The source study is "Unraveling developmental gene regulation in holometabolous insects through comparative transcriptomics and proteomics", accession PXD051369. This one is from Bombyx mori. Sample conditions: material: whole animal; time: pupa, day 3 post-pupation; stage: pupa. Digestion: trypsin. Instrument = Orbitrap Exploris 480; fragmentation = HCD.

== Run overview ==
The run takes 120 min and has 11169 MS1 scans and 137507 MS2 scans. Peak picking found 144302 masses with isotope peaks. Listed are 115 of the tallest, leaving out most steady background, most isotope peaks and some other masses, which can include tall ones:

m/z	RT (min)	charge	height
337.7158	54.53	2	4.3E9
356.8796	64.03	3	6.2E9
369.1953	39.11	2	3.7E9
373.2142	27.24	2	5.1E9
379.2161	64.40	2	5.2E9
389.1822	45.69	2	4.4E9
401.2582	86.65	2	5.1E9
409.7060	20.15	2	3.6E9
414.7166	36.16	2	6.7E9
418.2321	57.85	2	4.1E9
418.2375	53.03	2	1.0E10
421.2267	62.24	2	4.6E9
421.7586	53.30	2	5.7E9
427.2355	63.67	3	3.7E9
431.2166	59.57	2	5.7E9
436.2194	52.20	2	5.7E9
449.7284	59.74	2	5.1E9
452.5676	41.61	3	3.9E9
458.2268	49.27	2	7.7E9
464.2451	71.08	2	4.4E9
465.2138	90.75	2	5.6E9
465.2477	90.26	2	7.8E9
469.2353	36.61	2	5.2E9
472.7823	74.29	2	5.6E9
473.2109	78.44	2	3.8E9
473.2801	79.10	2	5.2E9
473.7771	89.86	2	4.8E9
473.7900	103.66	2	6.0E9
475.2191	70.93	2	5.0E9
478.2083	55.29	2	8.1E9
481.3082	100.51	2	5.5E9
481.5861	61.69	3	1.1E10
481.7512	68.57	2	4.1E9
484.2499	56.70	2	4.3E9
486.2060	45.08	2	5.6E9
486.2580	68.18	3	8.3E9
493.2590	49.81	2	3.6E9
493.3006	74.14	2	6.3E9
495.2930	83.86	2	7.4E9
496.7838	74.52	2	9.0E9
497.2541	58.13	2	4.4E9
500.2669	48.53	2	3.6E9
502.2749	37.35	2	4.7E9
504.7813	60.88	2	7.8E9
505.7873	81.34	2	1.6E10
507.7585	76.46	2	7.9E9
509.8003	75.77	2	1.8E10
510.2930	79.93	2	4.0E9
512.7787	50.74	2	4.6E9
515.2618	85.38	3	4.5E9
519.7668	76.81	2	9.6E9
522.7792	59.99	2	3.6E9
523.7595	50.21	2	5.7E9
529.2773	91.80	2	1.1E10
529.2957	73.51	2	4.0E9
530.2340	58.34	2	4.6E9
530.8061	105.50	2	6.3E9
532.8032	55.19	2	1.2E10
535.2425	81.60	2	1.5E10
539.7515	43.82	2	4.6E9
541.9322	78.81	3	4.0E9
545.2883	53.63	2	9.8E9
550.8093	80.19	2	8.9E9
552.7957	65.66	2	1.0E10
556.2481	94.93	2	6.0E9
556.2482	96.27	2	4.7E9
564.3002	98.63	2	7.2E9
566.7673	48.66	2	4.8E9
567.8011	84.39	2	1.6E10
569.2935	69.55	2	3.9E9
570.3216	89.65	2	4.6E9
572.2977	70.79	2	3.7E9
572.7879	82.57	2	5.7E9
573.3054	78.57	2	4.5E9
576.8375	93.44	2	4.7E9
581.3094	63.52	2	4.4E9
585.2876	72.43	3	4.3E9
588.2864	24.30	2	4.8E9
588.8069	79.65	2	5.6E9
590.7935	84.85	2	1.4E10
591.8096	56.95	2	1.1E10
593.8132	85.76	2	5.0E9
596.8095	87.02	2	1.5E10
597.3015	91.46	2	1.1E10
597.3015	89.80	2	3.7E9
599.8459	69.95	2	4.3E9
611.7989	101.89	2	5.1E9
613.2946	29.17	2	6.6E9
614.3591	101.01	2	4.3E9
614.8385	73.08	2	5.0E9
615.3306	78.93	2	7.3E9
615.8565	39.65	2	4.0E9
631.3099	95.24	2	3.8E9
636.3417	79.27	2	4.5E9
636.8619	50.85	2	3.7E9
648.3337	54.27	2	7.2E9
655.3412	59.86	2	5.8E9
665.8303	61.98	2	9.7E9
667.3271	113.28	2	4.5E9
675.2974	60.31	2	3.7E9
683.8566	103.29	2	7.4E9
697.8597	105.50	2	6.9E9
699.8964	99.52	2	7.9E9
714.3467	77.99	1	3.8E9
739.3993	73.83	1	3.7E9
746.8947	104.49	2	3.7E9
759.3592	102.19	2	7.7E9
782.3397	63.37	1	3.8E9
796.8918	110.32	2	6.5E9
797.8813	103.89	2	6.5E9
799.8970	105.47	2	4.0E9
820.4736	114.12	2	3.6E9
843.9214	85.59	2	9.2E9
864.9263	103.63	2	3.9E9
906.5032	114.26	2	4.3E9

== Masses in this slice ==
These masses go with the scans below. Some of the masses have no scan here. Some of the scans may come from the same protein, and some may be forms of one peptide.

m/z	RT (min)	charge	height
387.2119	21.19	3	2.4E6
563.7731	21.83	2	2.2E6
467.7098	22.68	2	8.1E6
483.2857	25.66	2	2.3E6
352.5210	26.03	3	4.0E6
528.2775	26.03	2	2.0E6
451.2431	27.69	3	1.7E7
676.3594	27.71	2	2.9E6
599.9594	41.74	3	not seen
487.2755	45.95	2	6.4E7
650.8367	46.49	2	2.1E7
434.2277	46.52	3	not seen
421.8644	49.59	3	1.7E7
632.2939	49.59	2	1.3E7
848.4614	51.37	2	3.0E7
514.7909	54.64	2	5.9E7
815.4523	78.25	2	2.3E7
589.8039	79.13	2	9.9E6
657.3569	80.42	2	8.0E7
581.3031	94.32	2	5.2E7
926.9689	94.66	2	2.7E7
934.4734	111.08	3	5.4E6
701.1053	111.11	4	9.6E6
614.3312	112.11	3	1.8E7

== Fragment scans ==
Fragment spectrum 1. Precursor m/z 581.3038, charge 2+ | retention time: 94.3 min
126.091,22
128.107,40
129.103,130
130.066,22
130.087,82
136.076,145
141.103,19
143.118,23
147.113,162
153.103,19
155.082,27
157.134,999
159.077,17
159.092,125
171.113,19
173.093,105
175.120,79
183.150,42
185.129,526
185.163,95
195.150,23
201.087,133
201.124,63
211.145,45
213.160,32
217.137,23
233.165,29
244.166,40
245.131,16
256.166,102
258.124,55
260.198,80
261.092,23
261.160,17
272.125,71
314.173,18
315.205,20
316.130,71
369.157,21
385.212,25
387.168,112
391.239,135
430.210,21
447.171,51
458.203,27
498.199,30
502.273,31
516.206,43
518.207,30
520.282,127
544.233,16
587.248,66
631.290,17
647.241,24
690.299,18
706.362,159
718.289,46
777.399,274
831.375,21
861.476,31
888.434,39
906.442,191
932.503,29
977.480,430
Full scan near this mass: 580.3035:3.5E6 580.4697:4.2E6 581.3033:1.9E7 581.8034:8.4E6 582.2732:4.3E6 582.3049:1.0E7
Proposed peptide: ALAEAWEMLK 99%
Source protein: Karst (A0A8R2M7B4)
Peaks accounted for: 129.10 y1-H2O+; 130.09 y1-NH3+; 147.11 y1+; 157.13 a2+; 159.09 Imm-W; 173.09 internal AE-CO; 185.13 b2+; 201.09 internal AE; 217.14 internal ML-CO; 245.13 internal ML; 256.17 b3+; 258.12 internal AW; 260.20 y2+; 261.09 internal EM; 272.13 internal AEA; 314.17 internal LAE; 316.13 internal WE; 369.16 internal EAW-H2O; 385.21 b4+; 387.17 internal EAW; 391.24 y3+; 447.17 internal WEM; 458.20 internal AEAW; 502.27 y4-H2O+; 518.21 internal AWEM; 520.28 y4+; 706.36 y5+; 777.40 y6+; 888.43 y7-H2O+; 906.44 y7+; 977.48 y8+

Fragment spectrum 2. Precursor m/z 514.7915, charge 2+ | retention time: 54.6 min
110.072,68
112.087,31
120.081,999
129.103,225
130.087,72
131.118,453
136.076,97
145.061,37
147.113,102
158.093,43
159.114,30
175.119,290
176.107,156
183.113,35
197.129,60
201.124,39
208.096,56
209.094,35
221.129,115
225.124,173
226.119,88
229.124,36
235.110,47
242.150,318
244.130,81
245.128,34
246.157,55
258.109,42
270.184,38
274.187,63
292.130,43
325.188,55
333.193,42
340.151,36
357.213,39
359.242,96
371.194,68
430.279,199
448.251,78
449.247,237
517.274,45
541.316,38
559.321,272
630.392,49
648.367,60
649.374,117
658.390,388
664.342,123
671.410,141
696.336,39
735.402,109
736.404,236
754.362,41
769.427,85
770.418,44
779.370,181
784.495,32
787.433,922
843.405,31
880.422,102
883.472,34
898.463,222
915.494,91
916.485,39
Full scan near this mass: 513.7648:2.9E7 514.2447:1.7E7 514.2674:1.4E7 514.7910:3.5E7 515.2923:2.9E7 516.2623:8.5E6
Proposed peptide: LQEVEALAR 99%
Source protein: Karst (A0A8R2M7B4)
Peaks accounted for: 112.09 Imm-R-NH3; 158.09 y1-NH3+; 175.12 y1+; 225.12 b2-NH3+; 242.15 b2+; 246.16 y2+; 258.11 internal QE; 359.24 y3+; 371.19 b3+; 430.28 y4+; 449.25 y8-H2O++; 541.32 y5-H2O+; 559.32 y5+; 658.39 y6+; 769.43 y7-H2O+; 787.43 y7+; 898.46 y8-NH3+; 915.49 y8+
Probable second peptide in the scan: SGFSSISVSR (2+), giving 145.06 b2+; 292.13 b3+; 448.25 y4+; 648.37 y6+; 735.40 y7+

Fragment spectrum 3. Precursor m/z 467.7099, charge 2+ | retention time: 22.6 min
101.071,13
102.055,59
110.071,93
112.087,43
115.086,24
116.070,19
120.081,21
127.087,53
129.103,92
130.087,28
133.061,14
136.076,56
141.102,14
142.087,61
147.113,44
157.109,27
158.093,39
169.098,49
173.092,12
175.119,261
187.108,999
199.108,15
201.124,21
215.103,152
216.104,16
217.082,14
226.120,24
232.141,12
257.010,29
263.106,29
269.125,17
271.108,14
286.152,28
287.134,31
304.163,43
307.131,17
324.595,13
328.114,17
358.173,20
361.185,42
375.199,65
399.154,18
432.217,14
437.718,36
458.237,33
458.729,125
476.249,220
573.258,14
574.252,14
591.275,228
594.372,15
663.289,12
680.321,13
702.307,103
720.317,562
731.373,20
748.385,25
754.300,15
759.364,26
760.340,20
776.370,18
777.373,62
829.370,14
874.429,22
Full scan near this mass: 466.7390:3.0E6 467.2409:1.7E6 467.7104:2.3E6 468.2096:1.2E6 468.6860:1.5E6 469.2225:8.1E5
Proposed peptide: DVEDTAER 99%
Source protein: Karst (A0A8R2M7B4)
Peaks accounted for: 102.06 Imm-E; 112.09 Imm-R-NH3; 157.11 y1-H2O+; 158.09 y1-NH3+; 173.09 internal TA; 175.12 y1+; 187.11 a2+; 215.10 b2+; 217.08 internal DT; 286.15 y2-H2O+; 287.13 y2-NH3+; 304.16 y2+; 358.17 y3-NH3+; 375.20 y3+; 458.24 y4-H2O+; 476.25 y4+; 573.26 y5-H2O+; 574.25 y5-NH3+; 591.28 y5+; 702.31 y6-H2O+; 720.32 y6+

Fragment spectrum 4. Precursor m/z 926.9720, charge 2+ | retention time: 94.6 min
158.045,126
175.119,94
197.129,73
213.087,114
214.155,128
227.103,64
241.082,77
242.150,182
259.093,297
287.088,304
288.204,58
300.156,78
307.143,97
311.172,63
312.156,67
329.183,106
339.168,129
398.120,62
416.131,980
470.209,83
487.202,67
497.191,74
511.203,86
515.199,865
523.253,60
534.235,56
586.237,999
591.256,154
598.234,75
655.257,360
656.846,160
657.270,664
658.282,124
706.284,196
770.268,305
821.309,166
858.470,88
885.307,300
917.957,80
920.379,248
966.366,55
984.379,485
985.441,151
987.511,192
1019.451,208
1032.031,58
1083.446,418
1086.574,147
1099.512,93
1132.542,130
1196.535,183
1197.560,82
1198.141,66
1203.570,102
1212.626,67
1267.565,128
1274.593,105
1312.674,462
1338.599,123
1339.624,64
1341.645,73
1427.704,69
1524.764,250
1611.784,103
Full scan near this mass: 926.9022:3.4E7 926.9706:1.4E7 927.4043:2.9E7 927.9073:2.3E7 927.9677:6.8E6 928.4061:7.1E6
Proposed peptide: QLSPDPEVEEQLAELR 99%
Source protein: Karst (A0A8R2M7B4)
Peaks accounted for: 175.12 y1+; 214.16 a2+; 242.15 b2+; 288.20 y2+; 311.17 b3-H2O+; 312.16 b3-NH3+; 329.18 b3+; 523.25 b5-H2O+; 656.85 y11++; 858.47 y7+; 917.96 parent-H2O++; 987.51 y8+; 1086.57 y9+; 1312.67 y11+; 1427.70 y12+; 1524.76 y13+; 1611.78 y14+

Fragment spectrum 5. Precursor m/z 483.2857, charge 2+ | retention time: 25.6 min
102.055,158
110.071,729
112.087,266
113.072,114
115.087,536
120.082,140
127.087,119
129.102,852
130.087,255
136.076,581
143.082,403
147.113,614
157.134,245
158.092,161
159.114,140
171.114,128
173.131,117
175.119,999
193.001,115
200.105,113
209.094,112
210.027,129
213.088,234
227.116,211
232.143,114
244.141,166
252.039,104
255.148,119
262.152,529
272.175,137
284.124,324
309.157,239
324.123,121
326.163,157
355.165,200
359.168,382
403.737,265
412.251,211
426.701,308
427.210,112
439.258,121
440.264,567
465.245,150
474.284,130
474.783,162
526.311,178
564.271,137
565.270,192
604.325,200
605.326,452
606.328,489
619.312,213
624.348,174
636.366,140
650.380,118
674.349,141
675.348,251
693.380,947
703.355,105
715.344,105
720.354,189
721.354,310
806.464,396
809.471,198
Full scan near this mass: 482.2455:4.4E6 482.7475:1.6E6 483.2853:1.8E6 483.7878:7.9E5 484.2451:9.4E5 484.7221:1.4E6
Proposed peptide: AALGGRPAPR 70%; else other 30%
Source protein: Karst (A0A8R2M7B4), if the peptide is right
Peaks accounted for: 112.09 Imm-R-NH3; 115.09 a2+; 143.08 b2+; 158.09 y1-NH3+; 175.12 y1+; 255.15 y2-NH3+; 272.18 y2+; 403.74 y8-NH3++; 412.25 y8++; 439.26 y9-NH3++; 440.26 y4+; 474.28 parent-H2O++; 526.31 b6+; 636.37 y6-NH3+; 693.38 y7-NH3+; 806.46 y8-NH3+

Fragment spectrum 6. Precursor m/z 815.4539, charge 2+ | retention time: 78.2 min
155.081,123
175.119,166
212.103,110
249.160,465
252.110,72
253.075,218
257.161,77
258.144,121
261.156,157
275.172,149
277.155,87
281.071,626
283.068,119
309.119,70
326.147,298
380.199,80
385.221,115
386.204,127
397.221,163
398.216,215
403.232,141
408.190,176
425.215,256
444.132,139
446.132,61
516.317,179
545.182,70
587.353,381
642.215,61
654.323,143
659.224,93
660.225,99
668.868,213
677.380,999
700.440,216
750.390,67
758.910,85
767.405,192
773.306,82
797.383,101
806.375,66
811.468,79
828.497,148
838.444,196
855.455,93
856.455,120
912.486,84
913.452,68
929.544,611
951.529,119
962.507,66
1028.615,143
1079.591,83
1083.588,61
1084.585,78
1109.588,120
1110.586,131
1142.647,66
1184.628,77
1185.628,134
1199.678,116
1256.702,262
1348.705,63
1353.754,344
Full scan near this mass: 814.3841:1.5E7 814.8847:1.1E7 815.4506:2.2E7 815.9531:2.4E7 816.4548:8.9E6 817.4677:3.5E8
Proposed peptide: LYPGGNVTQIALQQK 99%
Source protein: Karst (A0A8R2M7B4)
Peaks accounted for: 155.08 internal PG; 212.10 internal PGG; 249.16 a2+; 257.16 y2-H2O+; 258.14 y2-NH3+; 275.17 y2+; 277.16 b2+; 326.15 internal PGGN; 385.22 y3-H2O+; 386.20 y3-NH3+; 403.23 y3+; 425.22 internal PGGNV; 516.32 y4+; 587.35 y5+; 668.87 y13-NH3++; 677.38 y13++; 700.44 y6+; 758.91 y14++; 811.47 y7-NH3+; 828.50 y7+; 913.45 b9-NH3+; 929.54 y8+; 1028.62 y9+; 1142.65 y10+; 1199.68 y11+; 1256.70 y12+; 1353.75 y13+

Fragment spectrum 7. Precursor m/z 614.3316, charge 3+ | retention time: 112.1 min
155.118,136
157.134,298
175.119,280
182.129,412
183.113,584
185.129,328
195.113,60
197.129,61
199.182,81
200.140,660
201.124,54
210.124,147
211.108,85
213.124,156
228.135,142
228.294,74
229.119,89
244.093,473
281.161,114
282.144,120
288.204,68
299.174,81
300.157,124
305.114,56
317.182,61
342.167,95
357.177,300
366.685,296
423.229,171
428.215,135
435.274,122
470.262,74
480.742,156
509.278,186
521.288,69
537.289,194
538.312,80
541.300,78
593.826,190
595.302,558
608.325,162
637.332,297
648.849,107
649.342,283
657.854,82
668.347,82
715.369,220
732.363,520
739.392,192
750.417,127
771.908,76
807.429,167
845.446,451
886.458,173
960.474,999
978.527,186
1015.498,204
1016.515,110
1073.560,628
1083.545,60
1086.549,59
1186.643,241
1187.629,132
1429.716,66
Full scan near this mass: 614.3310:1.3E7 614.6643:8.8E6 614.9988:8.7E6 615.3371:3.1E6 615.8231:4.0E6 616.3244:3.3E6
Proposed peptide: QVALDQLIDLHC(cam)FLR 99%
Source protein: Karst (A0A8R2M7B4)
Peaks accounted for: 157.13 internal AL-CO; 175.12 y1+; 185.13 internal AL; 200.14 a2+; 201.12 internal LD-CO; 210.12 b2-H2O+; 211.11 b2-NH3+; 228.14 b2+; 229.12 internal LD; 244.09 internal DQ; 281.16 b3-H2O+; 282.14 b3-NH3+; 288.20 y2+; 299.17 b3+; 300.16 internal ALD; 357.18 internal LDQ; 366.69 y5++; 423.23 y6++; 428.22 internal ALDQ; 435.27 y3+; 470.26 internal LDQL; 480.74 y7++; 509.28 b5-H2O+; 537.29 y8++; 593.83 y9++; 595.30 y4+; 608.33 parent-H2O+++; 637.33 b6-H2O+; 648.85 y10-H2O++; 649.34 y10-NH3++; 657.85 y10++; 715.37 y11++; 732.36 y5+; 750.42 b7-H2O+; 771.91 y12++; 807.43 y13++; 845.45 y6+; 960.47 y7+; 978.53 b9-H2O+; 1073.56 y8+; 1186.64 y9+; 1429.72 y11+

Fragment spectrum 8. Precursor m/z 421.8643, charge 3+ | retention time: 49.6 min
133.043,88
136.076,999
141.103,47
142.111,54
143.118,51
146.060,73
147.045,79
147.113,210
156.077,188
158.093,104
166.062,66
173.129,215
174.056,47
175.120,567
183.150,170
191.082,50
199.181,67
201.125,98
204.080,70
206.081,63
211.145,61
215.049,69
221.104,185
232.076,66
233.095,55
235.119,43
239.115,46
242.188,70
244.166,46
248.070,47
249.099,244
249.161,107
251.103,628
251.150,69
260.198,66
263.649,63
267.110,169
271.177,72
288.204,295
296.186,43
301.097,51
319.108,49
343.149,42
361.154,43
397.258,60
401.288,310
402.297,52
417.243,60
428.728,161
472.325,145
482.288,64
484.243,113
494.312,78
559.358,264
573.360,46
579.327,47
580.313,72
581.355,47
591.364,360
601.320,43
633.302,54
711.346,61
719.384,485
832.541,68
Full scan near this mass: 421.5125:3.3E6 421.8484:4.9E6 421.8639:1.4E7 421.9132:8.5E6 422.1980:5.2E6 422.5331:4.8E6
Proposed peptide: DYEHC(cam)SALLR 99%
Source protein: Karst (A0A8R2M7B4)
Peaks accounted for: 133.04 Imm-C(cam); 136.08 Imm-Y; 158.09 y1-NH3+; 175.12 y1+; 239.12 internal EH-CO; 248.07 internal C(cam)S; 249.10 internal EH-H2O; 251.10 a2+; 267.11 internal EH; 271.18 y2-NH3+; 288.20 y2+; 401.29 y3+; 428.73 y7++; 472.33 y4+; 484.24 y8-H2O++; 559.36 y5+; 719.38 y6+
Probable second peptide in the scan: AC(cam)SILKPPHLK (3+), giving 147.11 y1+; 232.08 b2+; 260.20 y2+; 319.11 b3+; 397.26 y3+; 494.31 y4+; 591.36 y5+; 832.54 y7+

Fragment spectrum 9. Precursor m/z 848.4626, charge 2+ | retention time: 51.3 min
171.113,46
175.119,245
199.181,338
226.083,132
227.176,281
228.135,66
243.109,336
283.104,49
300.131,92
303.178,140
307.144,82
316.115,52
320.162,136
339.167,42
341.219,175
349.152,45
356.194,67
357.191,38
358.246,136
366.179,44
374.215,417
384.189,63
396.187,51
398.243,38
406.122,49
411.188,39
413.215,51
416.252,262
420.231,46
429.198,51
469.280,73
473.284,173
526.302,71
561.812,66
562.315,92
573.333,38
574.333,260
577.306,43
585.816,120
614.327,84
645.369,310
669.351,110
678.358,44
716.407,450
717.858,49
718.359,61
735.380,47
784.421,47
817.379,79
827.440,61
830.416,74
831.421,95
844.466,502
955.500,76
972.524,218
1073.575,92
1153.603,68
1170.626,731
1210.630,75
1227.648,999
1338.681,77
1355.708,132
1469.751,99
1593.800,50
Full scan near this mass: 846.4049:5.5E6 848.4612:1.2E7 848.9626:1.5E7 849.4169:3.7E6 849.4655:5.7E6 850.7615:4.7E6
Proposed peptide: LLNQGPTQQAATVAQR 99%
Source protein: Karst (A0A8R2M7B4)
Peaks accounted for: 171.11 internal VA; 175.12 y1+; 199.18 a2+; 227.18 b2+; 228.14 internal LN; 243.11 internal NQ; 300.13 internal NQG; 303.18 y2+; 341.22 b3+; 356.19 internal LNQ; 357.19 y3-NH3+; 374.22 y3+; 384.19 internal QGPT; 413.22 internal LNQG; 469.28 b4+; 473.28 y4+; 526.30 b5+; 574.33 y5+; 577.31 y11-NH3++; 585.82 y11++; 614.33 y12++; 645.37 y6+; 669.35 y13-H2O++; 678.36 y13++; 716.41 y7+; 735.38 y14++; 827.44 y8-NH3+; 844.47 y8+; 955.50 y9-NH3+; 972.52 y9+; 1073.58 y10+; 1153.60 y11-NH3+; 1170.63 y11+; 1210.63 y12-NH3+; 1227.65 y12+; 1338.68 y13-NH3+; 1355.71 y13+; 1469.75 y14+

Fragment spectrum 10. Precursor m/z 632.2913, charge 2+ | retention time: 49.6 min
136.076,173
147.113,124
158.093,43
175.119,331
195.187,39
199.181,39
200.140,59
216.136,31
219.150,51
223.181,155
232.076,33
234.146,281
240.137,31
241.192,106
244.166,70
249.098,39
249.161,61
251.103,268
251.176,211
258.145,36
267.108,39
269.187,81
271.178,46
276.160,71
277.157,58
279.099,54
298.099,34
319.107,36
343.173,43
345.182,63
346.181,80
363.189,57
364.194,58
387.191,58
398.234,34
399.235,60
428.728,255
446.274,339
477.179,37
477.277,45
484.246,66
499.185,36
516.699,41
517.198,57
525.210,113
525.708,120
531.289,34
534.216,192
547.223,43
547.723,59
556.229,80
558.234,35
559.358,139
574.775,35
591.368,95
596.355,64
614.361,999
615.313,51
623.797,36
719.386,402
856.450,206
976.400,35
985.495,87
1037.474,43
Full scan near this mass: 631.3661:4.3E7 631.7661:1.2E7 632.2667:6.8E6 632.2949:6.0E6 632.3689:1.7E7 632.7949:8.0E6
The same neutral mass as scan 8, at another charge and at about the same time. Shared peaks include that scan's y1+, y5+, y6+ and y7++.
Proposed peptide: DYEHC(cam)SALLR 99%
Source protein: Karst (A0A8R2M7B4)
Peaks accounted for: 136.08 Imm-Y; 158.09 y1-NH3+; 175.12 y1+; 251.10 a2+; 271.18 y2-NH3+; 279.10 b2+; 319.11 internal C(cam)SA; 428.73 y7++; 484.25 y8-H2O++; 559.36 y5+; 719.39 y6+; 856.45 y7+; 985.50 y8+

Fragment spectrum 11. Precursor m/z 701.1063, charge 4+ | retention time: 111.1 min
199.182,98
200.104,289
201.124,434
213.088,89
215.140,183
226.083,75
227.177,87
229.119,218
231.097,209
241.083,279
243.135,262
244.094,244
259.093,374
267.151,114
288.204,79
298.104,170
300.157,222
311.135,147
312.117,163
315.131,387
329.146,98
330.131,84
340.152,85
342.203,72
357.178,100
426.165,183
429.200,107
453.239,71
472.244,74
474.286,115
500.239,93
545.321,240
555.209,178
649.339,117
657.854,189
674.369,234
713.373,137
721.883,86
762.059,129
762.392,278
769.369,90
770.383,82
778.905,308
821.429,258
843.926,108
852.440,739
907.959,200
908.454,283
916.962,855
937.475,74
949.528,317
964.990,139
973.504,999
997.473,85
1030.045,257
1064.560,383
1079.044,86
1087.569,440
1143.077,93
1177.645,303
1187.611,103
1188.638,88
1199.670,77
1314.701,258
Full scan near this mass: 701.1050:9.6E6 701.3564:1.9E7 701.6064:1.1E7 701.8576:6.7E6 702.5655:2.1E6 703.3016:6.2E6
Proposed peptide: GLEEAQDILEFNQHLDKFEAWIR 99%
Source protein: Karst (A0A8R2M7B4)
Peaks accounted for: 199.18 internal IL-CO; 200.10 internal AQ; 201.12 internal DI-CO; 215.14 internal LE-CO; 227.18 internal IL; 229.12 internal DI; 231.10 internal EE-CO; 241.08 internal EE-H2O; 243.14 internal LE; 244.09 internal QD; 259.09 internal EE; 288.20 y2+; 300.16 b3+; 311.14 internal EAQ-H2O; 315.13 internal AQD; 329.15 internal EAQ; 330.13 internal EEA; 342.20 internal DIL; 357.18 internal QDI; 429.20 b4+; 472.24 a5+; 474.29 y3+; 500.24 b5+; 545.32 y4+; 649.34 y15+++; 657.85 y10++; 674.37 y5+; 713.37 y11-NH3++; 721.88 y11++; 770.38 y12-NH3++; 778.91 y12++; 821.43 y6+; 843.93 y13-NH3++; 852.44 y13++; 907.96 y14-H2O++; 908.45 y14-NH3++; 916.96 y14++; 949.53 y7+; 964.99 y15-NH3++; 973.50 y15++; 1030.05 y16++; 1064.56 y8+; 1079.04 y17-NH3++; 1087.57 y17++; 1143.08 y18-NH3++; 1177.65 y9+; 1314.70 y10+

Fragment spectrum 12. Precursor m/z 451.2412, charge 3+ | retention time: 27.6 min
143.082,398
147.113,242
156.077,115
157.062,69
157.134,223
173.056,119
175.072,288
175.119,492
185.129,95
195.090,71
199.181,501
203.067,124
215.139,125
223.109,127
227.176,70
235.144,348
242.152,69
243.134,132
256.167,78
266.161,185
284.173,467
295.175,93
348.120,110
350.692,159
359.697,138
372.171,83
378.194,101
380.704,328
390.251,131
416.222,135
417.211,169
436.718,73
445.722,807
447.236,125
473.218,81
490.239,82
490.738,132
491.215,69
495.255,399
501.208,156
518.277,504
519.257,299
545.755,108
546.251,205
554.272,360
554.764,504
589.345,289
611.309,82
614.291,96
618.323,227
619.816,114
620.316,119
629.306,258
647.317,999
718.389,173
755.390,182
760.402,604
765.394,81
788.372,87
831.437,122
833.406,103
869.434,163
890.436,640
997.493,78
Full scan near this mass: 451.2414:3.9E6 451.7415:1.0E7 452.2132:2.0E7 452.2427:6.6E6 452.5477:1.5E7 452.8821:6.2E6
Proposed peptide: LLQQNHVESQR 99%
Source protein: Karst (A0A8R2M7B4)
Peaks accounted for: 175.12 y1+; 199.18 a2+; 227.18 b2+; 378.19 y6++; 490.24 y8-H2O++; 490.74 y8-NH3++; 519.26 y4+; 554.27 y9-H2O++; 554.76 y9-NH3++; 611.31 y10-NH3++; 618.32 y5+; 619.82 y10++; 620.32 y10++ isotope; 755.39 y6+; 869.43 y7+; 997.49 y8+
Probable second peptide in the scan: AAIEAYHK (2+), giving 143.08 b2+; 147.11 y1+; 256.17 b3+; 284.17 y2+; 447.24 y3+; 518.28 y4+; 647.32 y5+; 760.40 y6+; 831.44 y7+

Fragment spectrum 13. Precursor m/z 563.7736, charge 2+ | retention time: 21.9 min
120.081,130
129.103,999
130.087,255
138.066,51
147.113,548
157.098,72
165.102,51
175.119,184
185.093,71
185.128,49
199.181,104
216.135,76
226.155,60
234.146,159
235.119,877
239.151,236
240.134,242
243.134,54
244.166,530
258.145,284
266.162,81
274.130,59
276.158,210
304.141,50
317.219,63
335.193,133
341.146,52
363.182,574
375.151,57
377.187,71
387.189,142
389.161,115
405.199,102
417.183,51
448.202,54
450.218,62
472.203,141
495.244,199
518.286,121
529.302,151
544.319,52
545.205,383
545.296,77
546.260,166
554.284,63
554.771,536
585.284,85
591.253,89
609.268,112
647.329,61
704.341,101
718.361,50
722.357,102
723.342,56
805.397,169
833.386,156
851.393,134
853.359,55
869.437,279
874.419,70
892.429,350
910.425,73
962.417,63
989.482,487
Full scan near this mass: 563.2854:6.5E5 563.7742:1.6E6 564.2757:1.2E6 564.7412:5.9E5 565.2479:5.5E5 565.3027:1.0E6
Proposed peptide: HPSSAEIEEK 99%
Source protein: Karst (A0A8R2M7B4)
Peaks accounted for: 129.10 y1-H2O+; 130.09 y1-NH3+; 147.11 y1+; 157.10 internal PS-CO; 185.09 internal PS; 235.12 b2+; 243.13 internal EI; 258.15 y2-H2O+; 276.16 y2+; 304.14 b3-H2O+; 375.15 internal SSAE; 387.19 y3-H2O+; 405.20 y3+; 472.20 internal PSSAE; 495.24 y9++; 518.29 y4+; 554.77 parent-H2O++; 591.25 b6-H2O+; 609.27 b6+; 647.33 y5+; 704.34 b7-H2O+; 718.36 y6+; 722.36 b7+; 805.40 y7+; 833.39 b8-H2O+; 851.39 b8+; 874.42 y8-H2O+; 892.43 y8+; 962.42 b9-H2O+; 989.48 y9+

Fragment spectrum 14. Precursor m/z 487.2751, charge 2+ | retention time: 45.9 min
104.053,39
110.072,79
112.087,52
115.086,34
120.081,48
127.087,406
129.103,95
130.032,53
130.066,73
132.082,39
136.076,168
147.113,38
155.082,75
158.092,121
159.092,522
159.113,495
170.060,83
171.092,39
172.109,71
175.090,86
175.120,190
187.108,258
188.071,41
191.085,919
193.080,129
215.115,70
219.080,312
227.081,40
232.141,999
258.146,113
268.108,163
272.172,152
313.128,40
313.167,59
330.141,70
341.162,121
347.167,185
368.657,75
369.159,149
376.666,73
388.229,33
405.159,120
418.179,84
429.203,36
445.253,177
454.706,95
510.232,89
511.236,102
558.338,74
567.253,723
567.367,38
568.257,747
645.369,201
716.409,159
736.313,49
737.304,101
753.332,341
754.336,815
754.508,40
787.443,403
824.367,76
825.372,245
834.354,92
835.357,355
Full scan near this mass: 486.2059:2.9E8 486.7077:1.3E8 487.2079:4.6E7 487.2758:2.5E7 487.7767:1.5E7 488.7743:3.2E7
Proposed peptide: SVAASLGGGVR 95%
Source protein: Karst (A0A8R2M7B4)
Peaks accounted for: 112.09 Imm-R-NH3; 158.09 y1-NH3+; 159.11 a2+; 175.12 y1+; 187.11 b2+; 258.15 b3+; 388.23 y4+; 445.25 y5+; 558.34 y6+; 645.37 y7+; 716.41 y8+; 787.44 y9+

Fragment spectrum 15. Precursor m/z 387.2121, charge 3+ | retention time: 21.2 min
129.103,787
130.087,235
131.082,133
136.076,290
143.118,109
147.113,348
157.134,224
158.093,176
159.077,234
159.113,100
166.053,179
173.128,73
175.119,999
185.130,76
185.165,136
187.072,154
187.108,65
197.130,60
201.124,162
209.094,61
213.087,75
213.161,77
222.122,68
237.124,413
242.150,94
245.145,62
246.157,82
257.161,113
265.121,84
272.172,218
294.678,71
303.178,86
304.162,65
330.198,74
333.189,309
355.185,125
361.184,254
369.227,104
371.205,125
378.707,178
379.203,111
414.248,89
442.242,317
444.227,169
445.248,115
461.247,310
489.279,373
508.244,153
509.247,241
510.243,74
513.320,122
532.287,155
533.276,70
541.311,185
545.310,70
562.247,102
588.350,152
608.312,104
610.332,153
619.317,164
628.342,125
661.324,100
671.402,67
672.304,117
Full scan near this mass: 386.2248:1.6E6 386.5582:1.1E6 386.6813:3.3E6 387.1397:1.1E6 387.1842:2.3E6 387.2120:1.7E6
Proposed peptide: VRDAVSAQSAR 99%
Source protein: Karst (A0A8R2M7B4)
Peaks accounted for: 158.09 y1-NH3+; 175.12 y1+; 222.12 y4-H2O++; 246.16 y2+; 333.19 y3+; 371.21 b3+; 414.25 a4+; 442.24 b4+; 461.25 y4+; 513.32 a5+; 532.29 y5+; 541.31 b5+; 610.33 b6-H2O+; 619.32 y6+; 628.34 b6+

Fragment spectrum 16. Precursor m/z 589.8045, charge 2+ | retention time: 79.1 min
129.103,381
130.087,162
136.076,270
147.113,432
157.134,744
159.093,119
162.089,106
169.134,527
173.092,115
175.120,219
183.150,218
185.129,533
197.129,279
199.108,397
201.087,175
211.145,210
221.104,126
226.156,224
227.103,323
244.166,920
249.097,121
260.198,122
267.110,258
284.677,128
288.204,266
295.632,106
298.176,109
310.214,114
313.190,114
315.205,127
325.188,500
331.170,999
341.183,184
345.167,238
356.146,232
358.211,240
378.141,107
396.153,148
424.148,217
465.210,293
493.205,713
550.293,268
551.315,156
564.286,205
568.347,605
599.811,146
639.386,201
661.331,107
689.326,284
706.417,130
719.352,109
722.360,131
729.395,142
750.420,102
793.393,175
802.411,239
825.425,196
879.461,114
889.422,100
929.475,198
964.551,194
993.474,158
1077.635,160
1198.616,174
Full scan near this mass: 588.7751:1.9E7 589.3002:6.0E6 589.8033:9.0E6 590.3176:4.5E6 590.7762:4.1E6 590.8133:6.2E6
Proposed peptide: ALAEAWEM(ox)LK as its M+1 isotope 60%; else ALAEAW(ox)EMLK as its M+1 isotope 15%; else other 25%
Same sequence; the site is what is uncertain.
Source protein: Karst (A0A8R2M7B4), if the peptide is right
Fragments explained for the first candidate: 129.10 y1-H2O+; 130.09 y1-NH3+; 147.11 y1+; 157.13 a2+; 159.09 Imm-W; 185.13 b2+; 260.20 y2+; 722.36 y5+; 729.40 y6-CH4SO+; 793.39 y6+; 929.48 y8-CH4SO+; 993.47 y8+

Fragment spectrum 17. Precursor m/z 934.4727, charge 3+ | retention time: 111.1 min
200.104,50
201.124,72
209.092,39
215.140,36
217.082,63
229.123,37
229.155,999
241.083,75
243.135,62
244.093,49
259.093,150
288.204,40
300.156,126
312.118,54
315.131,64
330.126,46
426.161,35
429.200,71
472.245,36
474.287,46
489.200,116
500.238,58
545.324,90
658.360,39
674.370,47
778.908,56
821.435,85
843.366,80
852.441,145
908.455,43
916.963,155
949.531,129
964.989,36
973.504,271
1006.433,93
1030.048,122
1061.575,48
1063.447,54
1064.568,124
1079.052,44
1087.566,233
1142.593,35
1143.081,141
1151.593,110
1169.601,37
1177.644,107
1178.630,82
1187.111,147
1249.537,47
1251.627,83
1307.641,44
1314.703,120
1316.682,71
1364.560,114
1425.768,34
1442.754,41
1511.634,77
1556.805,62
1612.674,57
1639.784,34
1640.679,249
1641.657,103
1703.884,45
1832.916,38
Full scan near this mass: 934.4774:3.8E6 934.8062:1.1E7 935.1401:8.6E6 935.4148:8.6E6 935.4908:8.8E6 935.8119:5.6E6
Same neutral mass as scan 11, in a different charge state and at about the same time. Shared peaks include scan 11's y9+, y10+, y12++, y13++, y14++, y15++, y16++ and y17++.
Proposed peptide: GLEEAQDILEFNQHLDKFEAWIR 99%
Source protein: Karst (A0A8R2M7B4)
Peaks accounted for: 200.10 internal AQ; 215.14 internal LE-CO; 241.08 internal EE-H2O; 243.14 internal LE; 244.09 internal QD; 259.09 internal EE; 288.20 y2+; 300.16 b3+; 315.13 internal AQD; 429.20 b4+; 472.25 a5+; 474.29 y3+; 500.24 b5+; 545.32 y4+; 674.37 y5+; 778.91 y12++; 821.44 y6+; 852.44 y13++; 908.46 y14-NH3++; 916.96 y14++; 949.53 y7+; 964.99 y15-NH3++; 973.50 y15++; 1030.05 y16++; 1064.57 y8+; 1079.05 y17-NH3++; 1087.57 y17++; 1142.59 y18-H2O++; 1143.08 y18-NH3++; 1151.59 y18++; 1177.64 y9+; 1187.11 y19++; 1251.63 y20++; 1307.64 y21-NH3++; 1314.70 y10+; 1442.75 y11+; 1556.81 y12+; 1703.88 y13+; 1832.92 y14+

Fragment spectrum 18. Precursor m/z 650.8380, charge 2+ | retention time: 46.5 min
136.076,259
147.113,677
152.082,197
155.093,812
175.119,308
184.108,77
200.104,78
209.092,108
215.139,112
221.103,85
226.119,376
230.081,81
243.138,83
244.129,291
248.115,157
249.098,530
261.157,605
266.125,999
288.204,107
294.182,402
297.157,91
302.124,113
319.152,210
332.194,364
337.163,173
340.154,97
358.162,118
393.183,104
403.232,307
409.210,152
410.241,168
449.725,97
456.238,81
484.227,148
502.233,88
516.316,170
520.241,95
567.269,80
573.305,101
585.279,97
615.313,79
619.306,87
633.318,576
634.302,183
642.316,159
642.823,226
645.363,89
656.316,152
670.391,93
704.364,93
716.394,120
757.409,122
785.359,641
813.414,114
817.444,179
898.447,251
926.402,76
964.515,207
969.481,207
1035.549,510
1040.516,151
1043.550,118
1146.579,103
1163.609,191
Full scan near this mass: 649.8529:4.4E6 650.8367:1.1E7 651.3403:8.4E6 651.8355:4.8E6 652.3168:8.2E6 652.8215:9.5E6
Proposed peptide: HQAFTAELAANK 99%
Source protein: Karst (A0A8R2M7B4)
Peaks accounted for: 147.11 y1+; 200.10 internal QA; 244.13 y2-NH3+; 248.12 b2-H2O+; 249.10 b2-NH3+; 261.16 y2+; 266.13 b2+; 319.15 b3-H2O+; 332.19 y3+; 337.16 b3+; 393.18 b7++; 403.23 y4+; 449.73 b8++; 456.24 a4+; 484.23 b4+; 516.32 y5+; 567.27 b5-H2O+; 573.31 y11-H2O++; 585.28 b5+; 645.36 y6+; 656.32 b6+; 716.39 y7+; 785.36 b7+; 817.44 y8+; 898.45 b8+; 964.52 y9+; 969.48 b9+; 1035.55 y10+; 1040.52 b10+; 1146.58 y11-NH3+; 1163.61 y11+

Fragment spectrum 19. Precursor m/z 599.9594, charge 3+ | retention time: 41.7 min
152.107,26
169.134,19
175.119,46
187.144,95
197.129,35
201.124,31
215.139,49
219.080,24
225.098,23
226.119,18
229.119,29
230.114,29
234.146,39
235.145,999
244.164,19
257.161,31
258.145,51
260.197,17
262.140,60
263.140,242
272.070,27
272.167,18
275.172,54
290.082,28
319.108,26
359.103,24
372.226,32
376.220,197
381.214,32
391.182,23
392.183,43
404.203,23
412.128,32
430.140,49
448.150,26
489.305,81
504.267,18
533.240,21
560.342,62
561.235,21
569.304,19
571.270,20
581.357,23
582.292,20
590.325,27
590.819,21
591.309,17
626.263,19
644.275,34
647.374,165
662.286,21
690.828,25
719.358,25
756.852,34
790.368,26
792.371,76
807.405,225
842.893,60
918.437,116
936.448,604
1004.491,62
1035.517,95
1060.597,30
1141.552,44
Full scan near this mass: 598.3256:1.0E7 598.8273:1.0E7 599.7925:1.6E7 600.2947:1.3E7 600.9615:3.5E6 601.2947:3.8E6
Proposed peptide: LTADQQHGEVTNLEDK 90%
Source protein: Karst (A0A8R2M7B4)
Peaks accounted for: 187.14 a2+; 197.13 b2-H2O+; 215.14 b2+; 262.14 y2+; 391.18 y3+; 504.27 y4+; 690.83 y12-NH3++; 719.36 y6+; 756.85 y13++; 792.37 y14++; 842.89 y15++; 1004.49 y9+; 1141.55 y10+

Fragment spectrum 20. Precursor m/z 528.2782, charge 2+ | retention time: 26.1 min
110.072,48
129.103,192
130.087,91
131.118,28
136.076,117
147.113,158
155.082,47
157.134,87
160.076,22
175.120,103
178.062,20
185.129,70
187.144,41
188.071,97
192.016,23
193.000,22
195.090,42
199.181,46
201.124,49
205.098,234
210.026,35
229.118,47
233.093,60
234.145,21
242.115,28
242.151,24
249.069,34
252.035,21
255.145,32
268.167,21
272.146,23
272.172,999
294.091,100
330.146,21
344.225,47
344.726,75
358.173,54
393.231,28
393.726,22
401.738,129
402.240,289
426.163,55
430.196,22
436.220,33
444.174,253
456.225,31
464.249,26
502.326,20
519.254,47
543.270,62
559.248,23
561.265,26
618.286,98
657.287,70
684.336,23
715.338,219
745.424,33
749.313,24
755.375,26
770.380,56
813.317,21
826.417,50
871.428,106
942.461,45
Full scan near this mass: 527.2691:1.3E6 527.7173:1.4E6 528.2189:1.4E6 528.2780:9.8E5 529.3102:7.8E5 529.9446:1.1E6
Proposed peptide: LATLNSHGDK 99%
Source protein: Karst (A0A8R2M7B4)
Peaks accounted for: 110.07 Imm-H; 129.10 y1-H2O+; 130.09 y1-NH3+; 147.11 y1+; 157.13 a2+; 185.13 b2+; 268.17 b3-H2O+; 436.22 y8++; 456.23 y4+; 657.29 y6+; 770.38 y7+; 871.43 y8+; 942.46 y9+

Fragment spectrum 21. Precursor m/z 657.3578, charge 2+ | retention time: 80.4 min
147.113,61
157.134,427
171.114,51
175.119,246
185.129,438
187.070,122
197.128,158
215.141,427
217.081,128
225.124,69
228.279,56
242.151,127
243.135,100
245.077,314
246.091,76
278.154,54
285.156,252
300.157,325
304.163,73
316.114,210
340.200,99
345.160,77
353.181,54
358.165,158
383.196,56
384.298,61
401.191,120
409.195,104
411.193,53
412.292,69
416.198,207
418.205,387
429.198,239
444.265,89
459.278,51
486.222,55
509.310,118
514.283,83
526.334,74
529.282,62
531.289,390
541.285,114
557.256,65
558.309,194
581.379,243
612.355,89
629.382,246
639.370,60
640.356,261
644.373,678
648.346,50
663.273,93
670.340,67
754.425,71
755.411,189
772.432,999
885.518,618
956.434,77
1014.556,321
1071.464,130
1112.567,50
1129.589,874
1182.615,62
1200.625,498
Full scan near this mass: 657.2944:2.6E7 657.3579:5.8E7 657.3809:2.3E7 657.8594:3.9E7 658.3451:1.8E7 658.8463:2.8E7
Proposed peptide: IADELQLINER 99%
Source protein: Karst (A0A8R2M7B4)
Peaks accounted for: 157.13 a2+; 175.12 y1+; 185.13 b2+; 187.07 internal AD; 215.14 internal EL-CO; 217.08 internal DE-CO; 225.12 internal EL-H2O; 242.15 internal LQ; 243.14 internal EL; 245.08 internal DE; 300.16 b3+; 304.16 y2+; 316.11 internal ADE; 418.21 y3+; 429.20 b4+; 486.22 internal DELQ; 531.29 y4+; 644.37 y5+; 648.35 parent-H2O++; 670.34 b6+; 754.43 y6-H2O+; 755.41 y6-NH3+; 772.43 y6+; 885.52 y7+; 1014.56 y8+; 1112.57 y9-NH3+; 1129.59 y9+; 1182.62 y10-H2O+; 1200.63 y10+

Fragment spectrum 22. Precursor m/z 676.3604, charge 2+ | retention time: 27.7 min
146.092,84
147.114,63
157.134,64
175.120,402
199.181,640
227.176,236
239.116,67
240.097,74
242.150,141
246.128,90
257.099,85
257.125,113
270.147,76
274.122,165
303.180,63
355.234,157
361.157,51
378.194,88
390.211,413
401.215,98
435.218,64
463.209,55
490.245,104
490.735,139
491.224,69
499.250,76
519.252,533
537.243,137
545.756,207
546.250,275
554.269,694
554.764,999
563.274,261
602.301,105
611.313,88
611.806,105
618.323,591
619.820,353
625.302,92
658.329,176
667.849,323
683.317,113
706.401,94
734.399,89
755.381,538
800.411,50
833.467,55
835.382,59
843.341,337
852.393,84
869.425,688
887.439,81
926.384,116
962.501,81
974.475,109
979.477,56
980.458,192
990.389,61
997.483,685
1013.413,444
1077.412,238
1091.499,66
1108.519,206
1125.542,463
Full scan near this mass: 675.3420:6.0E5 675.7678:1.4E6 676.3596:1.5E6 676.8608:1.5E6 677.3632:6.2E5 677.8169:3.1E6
The same neutral mass as scan 12, at another charge and at about the same time. The peaks in common include that scan's y1+, y4+, y5+, y6+, y6++, y7+, y8+ and y10++.
Proposed peptide: LLQQNHVESQR 99%
Source protein: Karst (A0A8R2M7B4)
Peaks accounted for: 175.12 y1+; 199.18 a2+; 227.18 b2+; 242.15 internal LQ; 257.13 internal QQ; 303.18 y2+; 355.23 b3+; 378.19 y6++; 390.21 y3+; 435.22 y7++; 490.25 y8-H2O++; 490.74 y8-NH3++; 499.25 y8++; 519.25 y4+; 554.27 y9-H2O++; 554.76 y9-NH3++; 563.27 y9++; 618.32 y5+; 619.82 y10++; 667.85 parent-NH3++; 706.40 a6+; 734.40 b6+; 755.38 y6+; 833.47 b7+; 852.39 y7-NH3+; 869.43 y7+; 962.50 b8+; 979.48 y8-H2O+; 980.46 y8-NH3+; 997.48 y8+; 1108.52 y9-NH3+; 1125.54 y9+

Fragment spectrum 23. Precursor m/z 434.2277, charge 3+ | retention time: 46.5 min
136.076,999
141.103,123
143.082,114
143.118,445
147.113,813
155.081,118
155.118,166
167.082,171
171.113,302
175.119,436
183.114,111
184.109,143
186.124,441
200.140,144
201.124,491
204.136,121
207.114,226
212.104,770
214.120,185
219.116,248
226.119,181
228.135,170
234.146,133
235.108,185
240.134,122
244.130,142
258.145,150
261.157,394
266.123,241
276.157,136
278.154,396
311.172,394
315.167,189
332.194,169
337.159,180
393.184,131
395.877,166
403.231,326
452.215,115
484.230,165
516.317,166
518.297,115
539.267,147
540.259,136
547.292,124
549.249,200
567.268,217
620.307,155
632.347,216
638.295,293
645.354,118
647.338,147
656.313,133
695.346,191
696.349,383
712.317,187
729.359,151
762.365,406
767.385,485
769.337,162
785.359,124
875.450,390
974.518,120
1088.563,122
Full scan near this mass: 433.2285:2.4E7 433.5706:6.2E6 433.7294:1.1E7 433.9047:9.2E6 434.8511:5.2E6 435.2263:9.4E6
Same neutral mass as scan 18, in a different charge state and at about the same time. Recurring here: that scan's b7+, b7++, y1+, y2+, y3+, y4+, y5+ and y6+.
Proposed peptide: HQAFTAELAANK 99%
Source protein: Karst (A0A8R2M7B4)
Peaks accounted for: 147.11 y1+; 244.13 y2-NH3+; 261.16 y2+; 266.12 b2+; 315.17 y3-NH3+; 332.19 y3+; 337.16 b3+; 393.18 b7++; 403.23 y4+; 484.23 b4+; 516.32 y5+; 567.27 b5-H2O+; 645.35 y6+; 656.31 b6+; 785.36 b7+

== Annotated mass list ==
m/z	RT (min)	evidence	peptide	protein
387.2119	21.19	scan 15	VRDAVSAQSAR	Karst (A0A8R2M7B4)
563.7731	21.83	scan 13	HPSSAEIEEK	Karst (A0A8R2M7B4)
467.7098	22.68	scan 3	DVEDTAER	Karst (A0A8R2M7B4)
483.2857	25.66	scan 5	AALGGRPAPR (uncertain)	Karst (A0A8R2M7B4), if the peptide is right
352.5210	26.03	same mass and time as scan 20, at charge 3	LATLNSHGDK	Karst (A0A8R2M7B4)
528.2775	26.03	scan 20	LATLNSHGDK	Karst (A0A8R2M7B4)
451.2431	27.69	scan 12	LLQQNHVESQR	Karst (A0A8R2M7B4)
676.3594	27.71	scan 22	LLQQNHVESQR	Karst (A0A8R2M7B4)
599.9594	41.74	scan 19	LTADQQHGEVTNLEDK	Karst (A0A8R2M7B4)
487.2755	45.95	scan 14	SVAASLGGGVR	Karst (A0A8R2M7B4)
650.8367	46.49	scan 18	HQAFTAELAANK	Karst (A0A8R2M7B4)
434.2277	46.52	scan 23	HQAFTAELAANK	Karst (A0A8R2M7B4)
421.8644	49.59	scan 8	DYEHC(cam)SALLR	Karst (A0A8R2M7B4)
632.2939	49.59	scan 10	DYEHC(cam)SALLR	Karst (A0A8R2M7B4)
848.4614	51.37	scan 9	LLNQGPTQQAATVAQR	Karst (A0A8R2M7B4)
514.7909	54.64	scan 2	LQEVEALAR	Karst (A0A8R2M7B4)
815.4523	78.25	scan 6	LYPGGNVTQIALQQK	Karst (A0A8R2M7B4)
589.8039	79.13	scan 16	ALAEAWEM(ox)LK as its M+1 isotope (uncertain)	Karst (A0A8R2M7B4), if the peptide is right
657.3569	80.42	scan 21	IADELQLINER	Karst (A0A8R2M7B4)
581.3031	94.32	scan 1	ALAEAWEMLK	Karst (A0A8R2M7B4)
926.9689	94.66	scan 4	QLSPDPEVEEQLAELR	Karst (A0A8R2M7B4)
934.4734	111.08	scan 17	GLEEAQDILEFNQHLDKFEAWIR	Karst (A0A8R2M7B4)
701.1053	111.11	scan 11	GLEEAQDILEFNQHLDKFEAWIR	Karst (A0A8R2M7B4)
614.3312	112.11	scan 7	QVALDQLIDLHC(cam)FLR	Karst (A0A8R2M7B4)

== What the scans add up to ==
- Scans 1, 2, 3, 4, 6, 7, 8, 9, 10, 11, 12, 13, 14, 15, 17, 18, 19, 20, 21, 22 and 23: 17 peptides of Karst (A0A8R2M7B4). These scans cover residues 2027-2051, 2083-2104, 2136-2145, 2164-2178, 2228-2259, 2301-2316, 2323-2334, 2337-2361, 2377-2399, 2413-2422, 2448-2463 and 2497-2504 of its 4123 residues. Scans 5 and 16 may belong here too.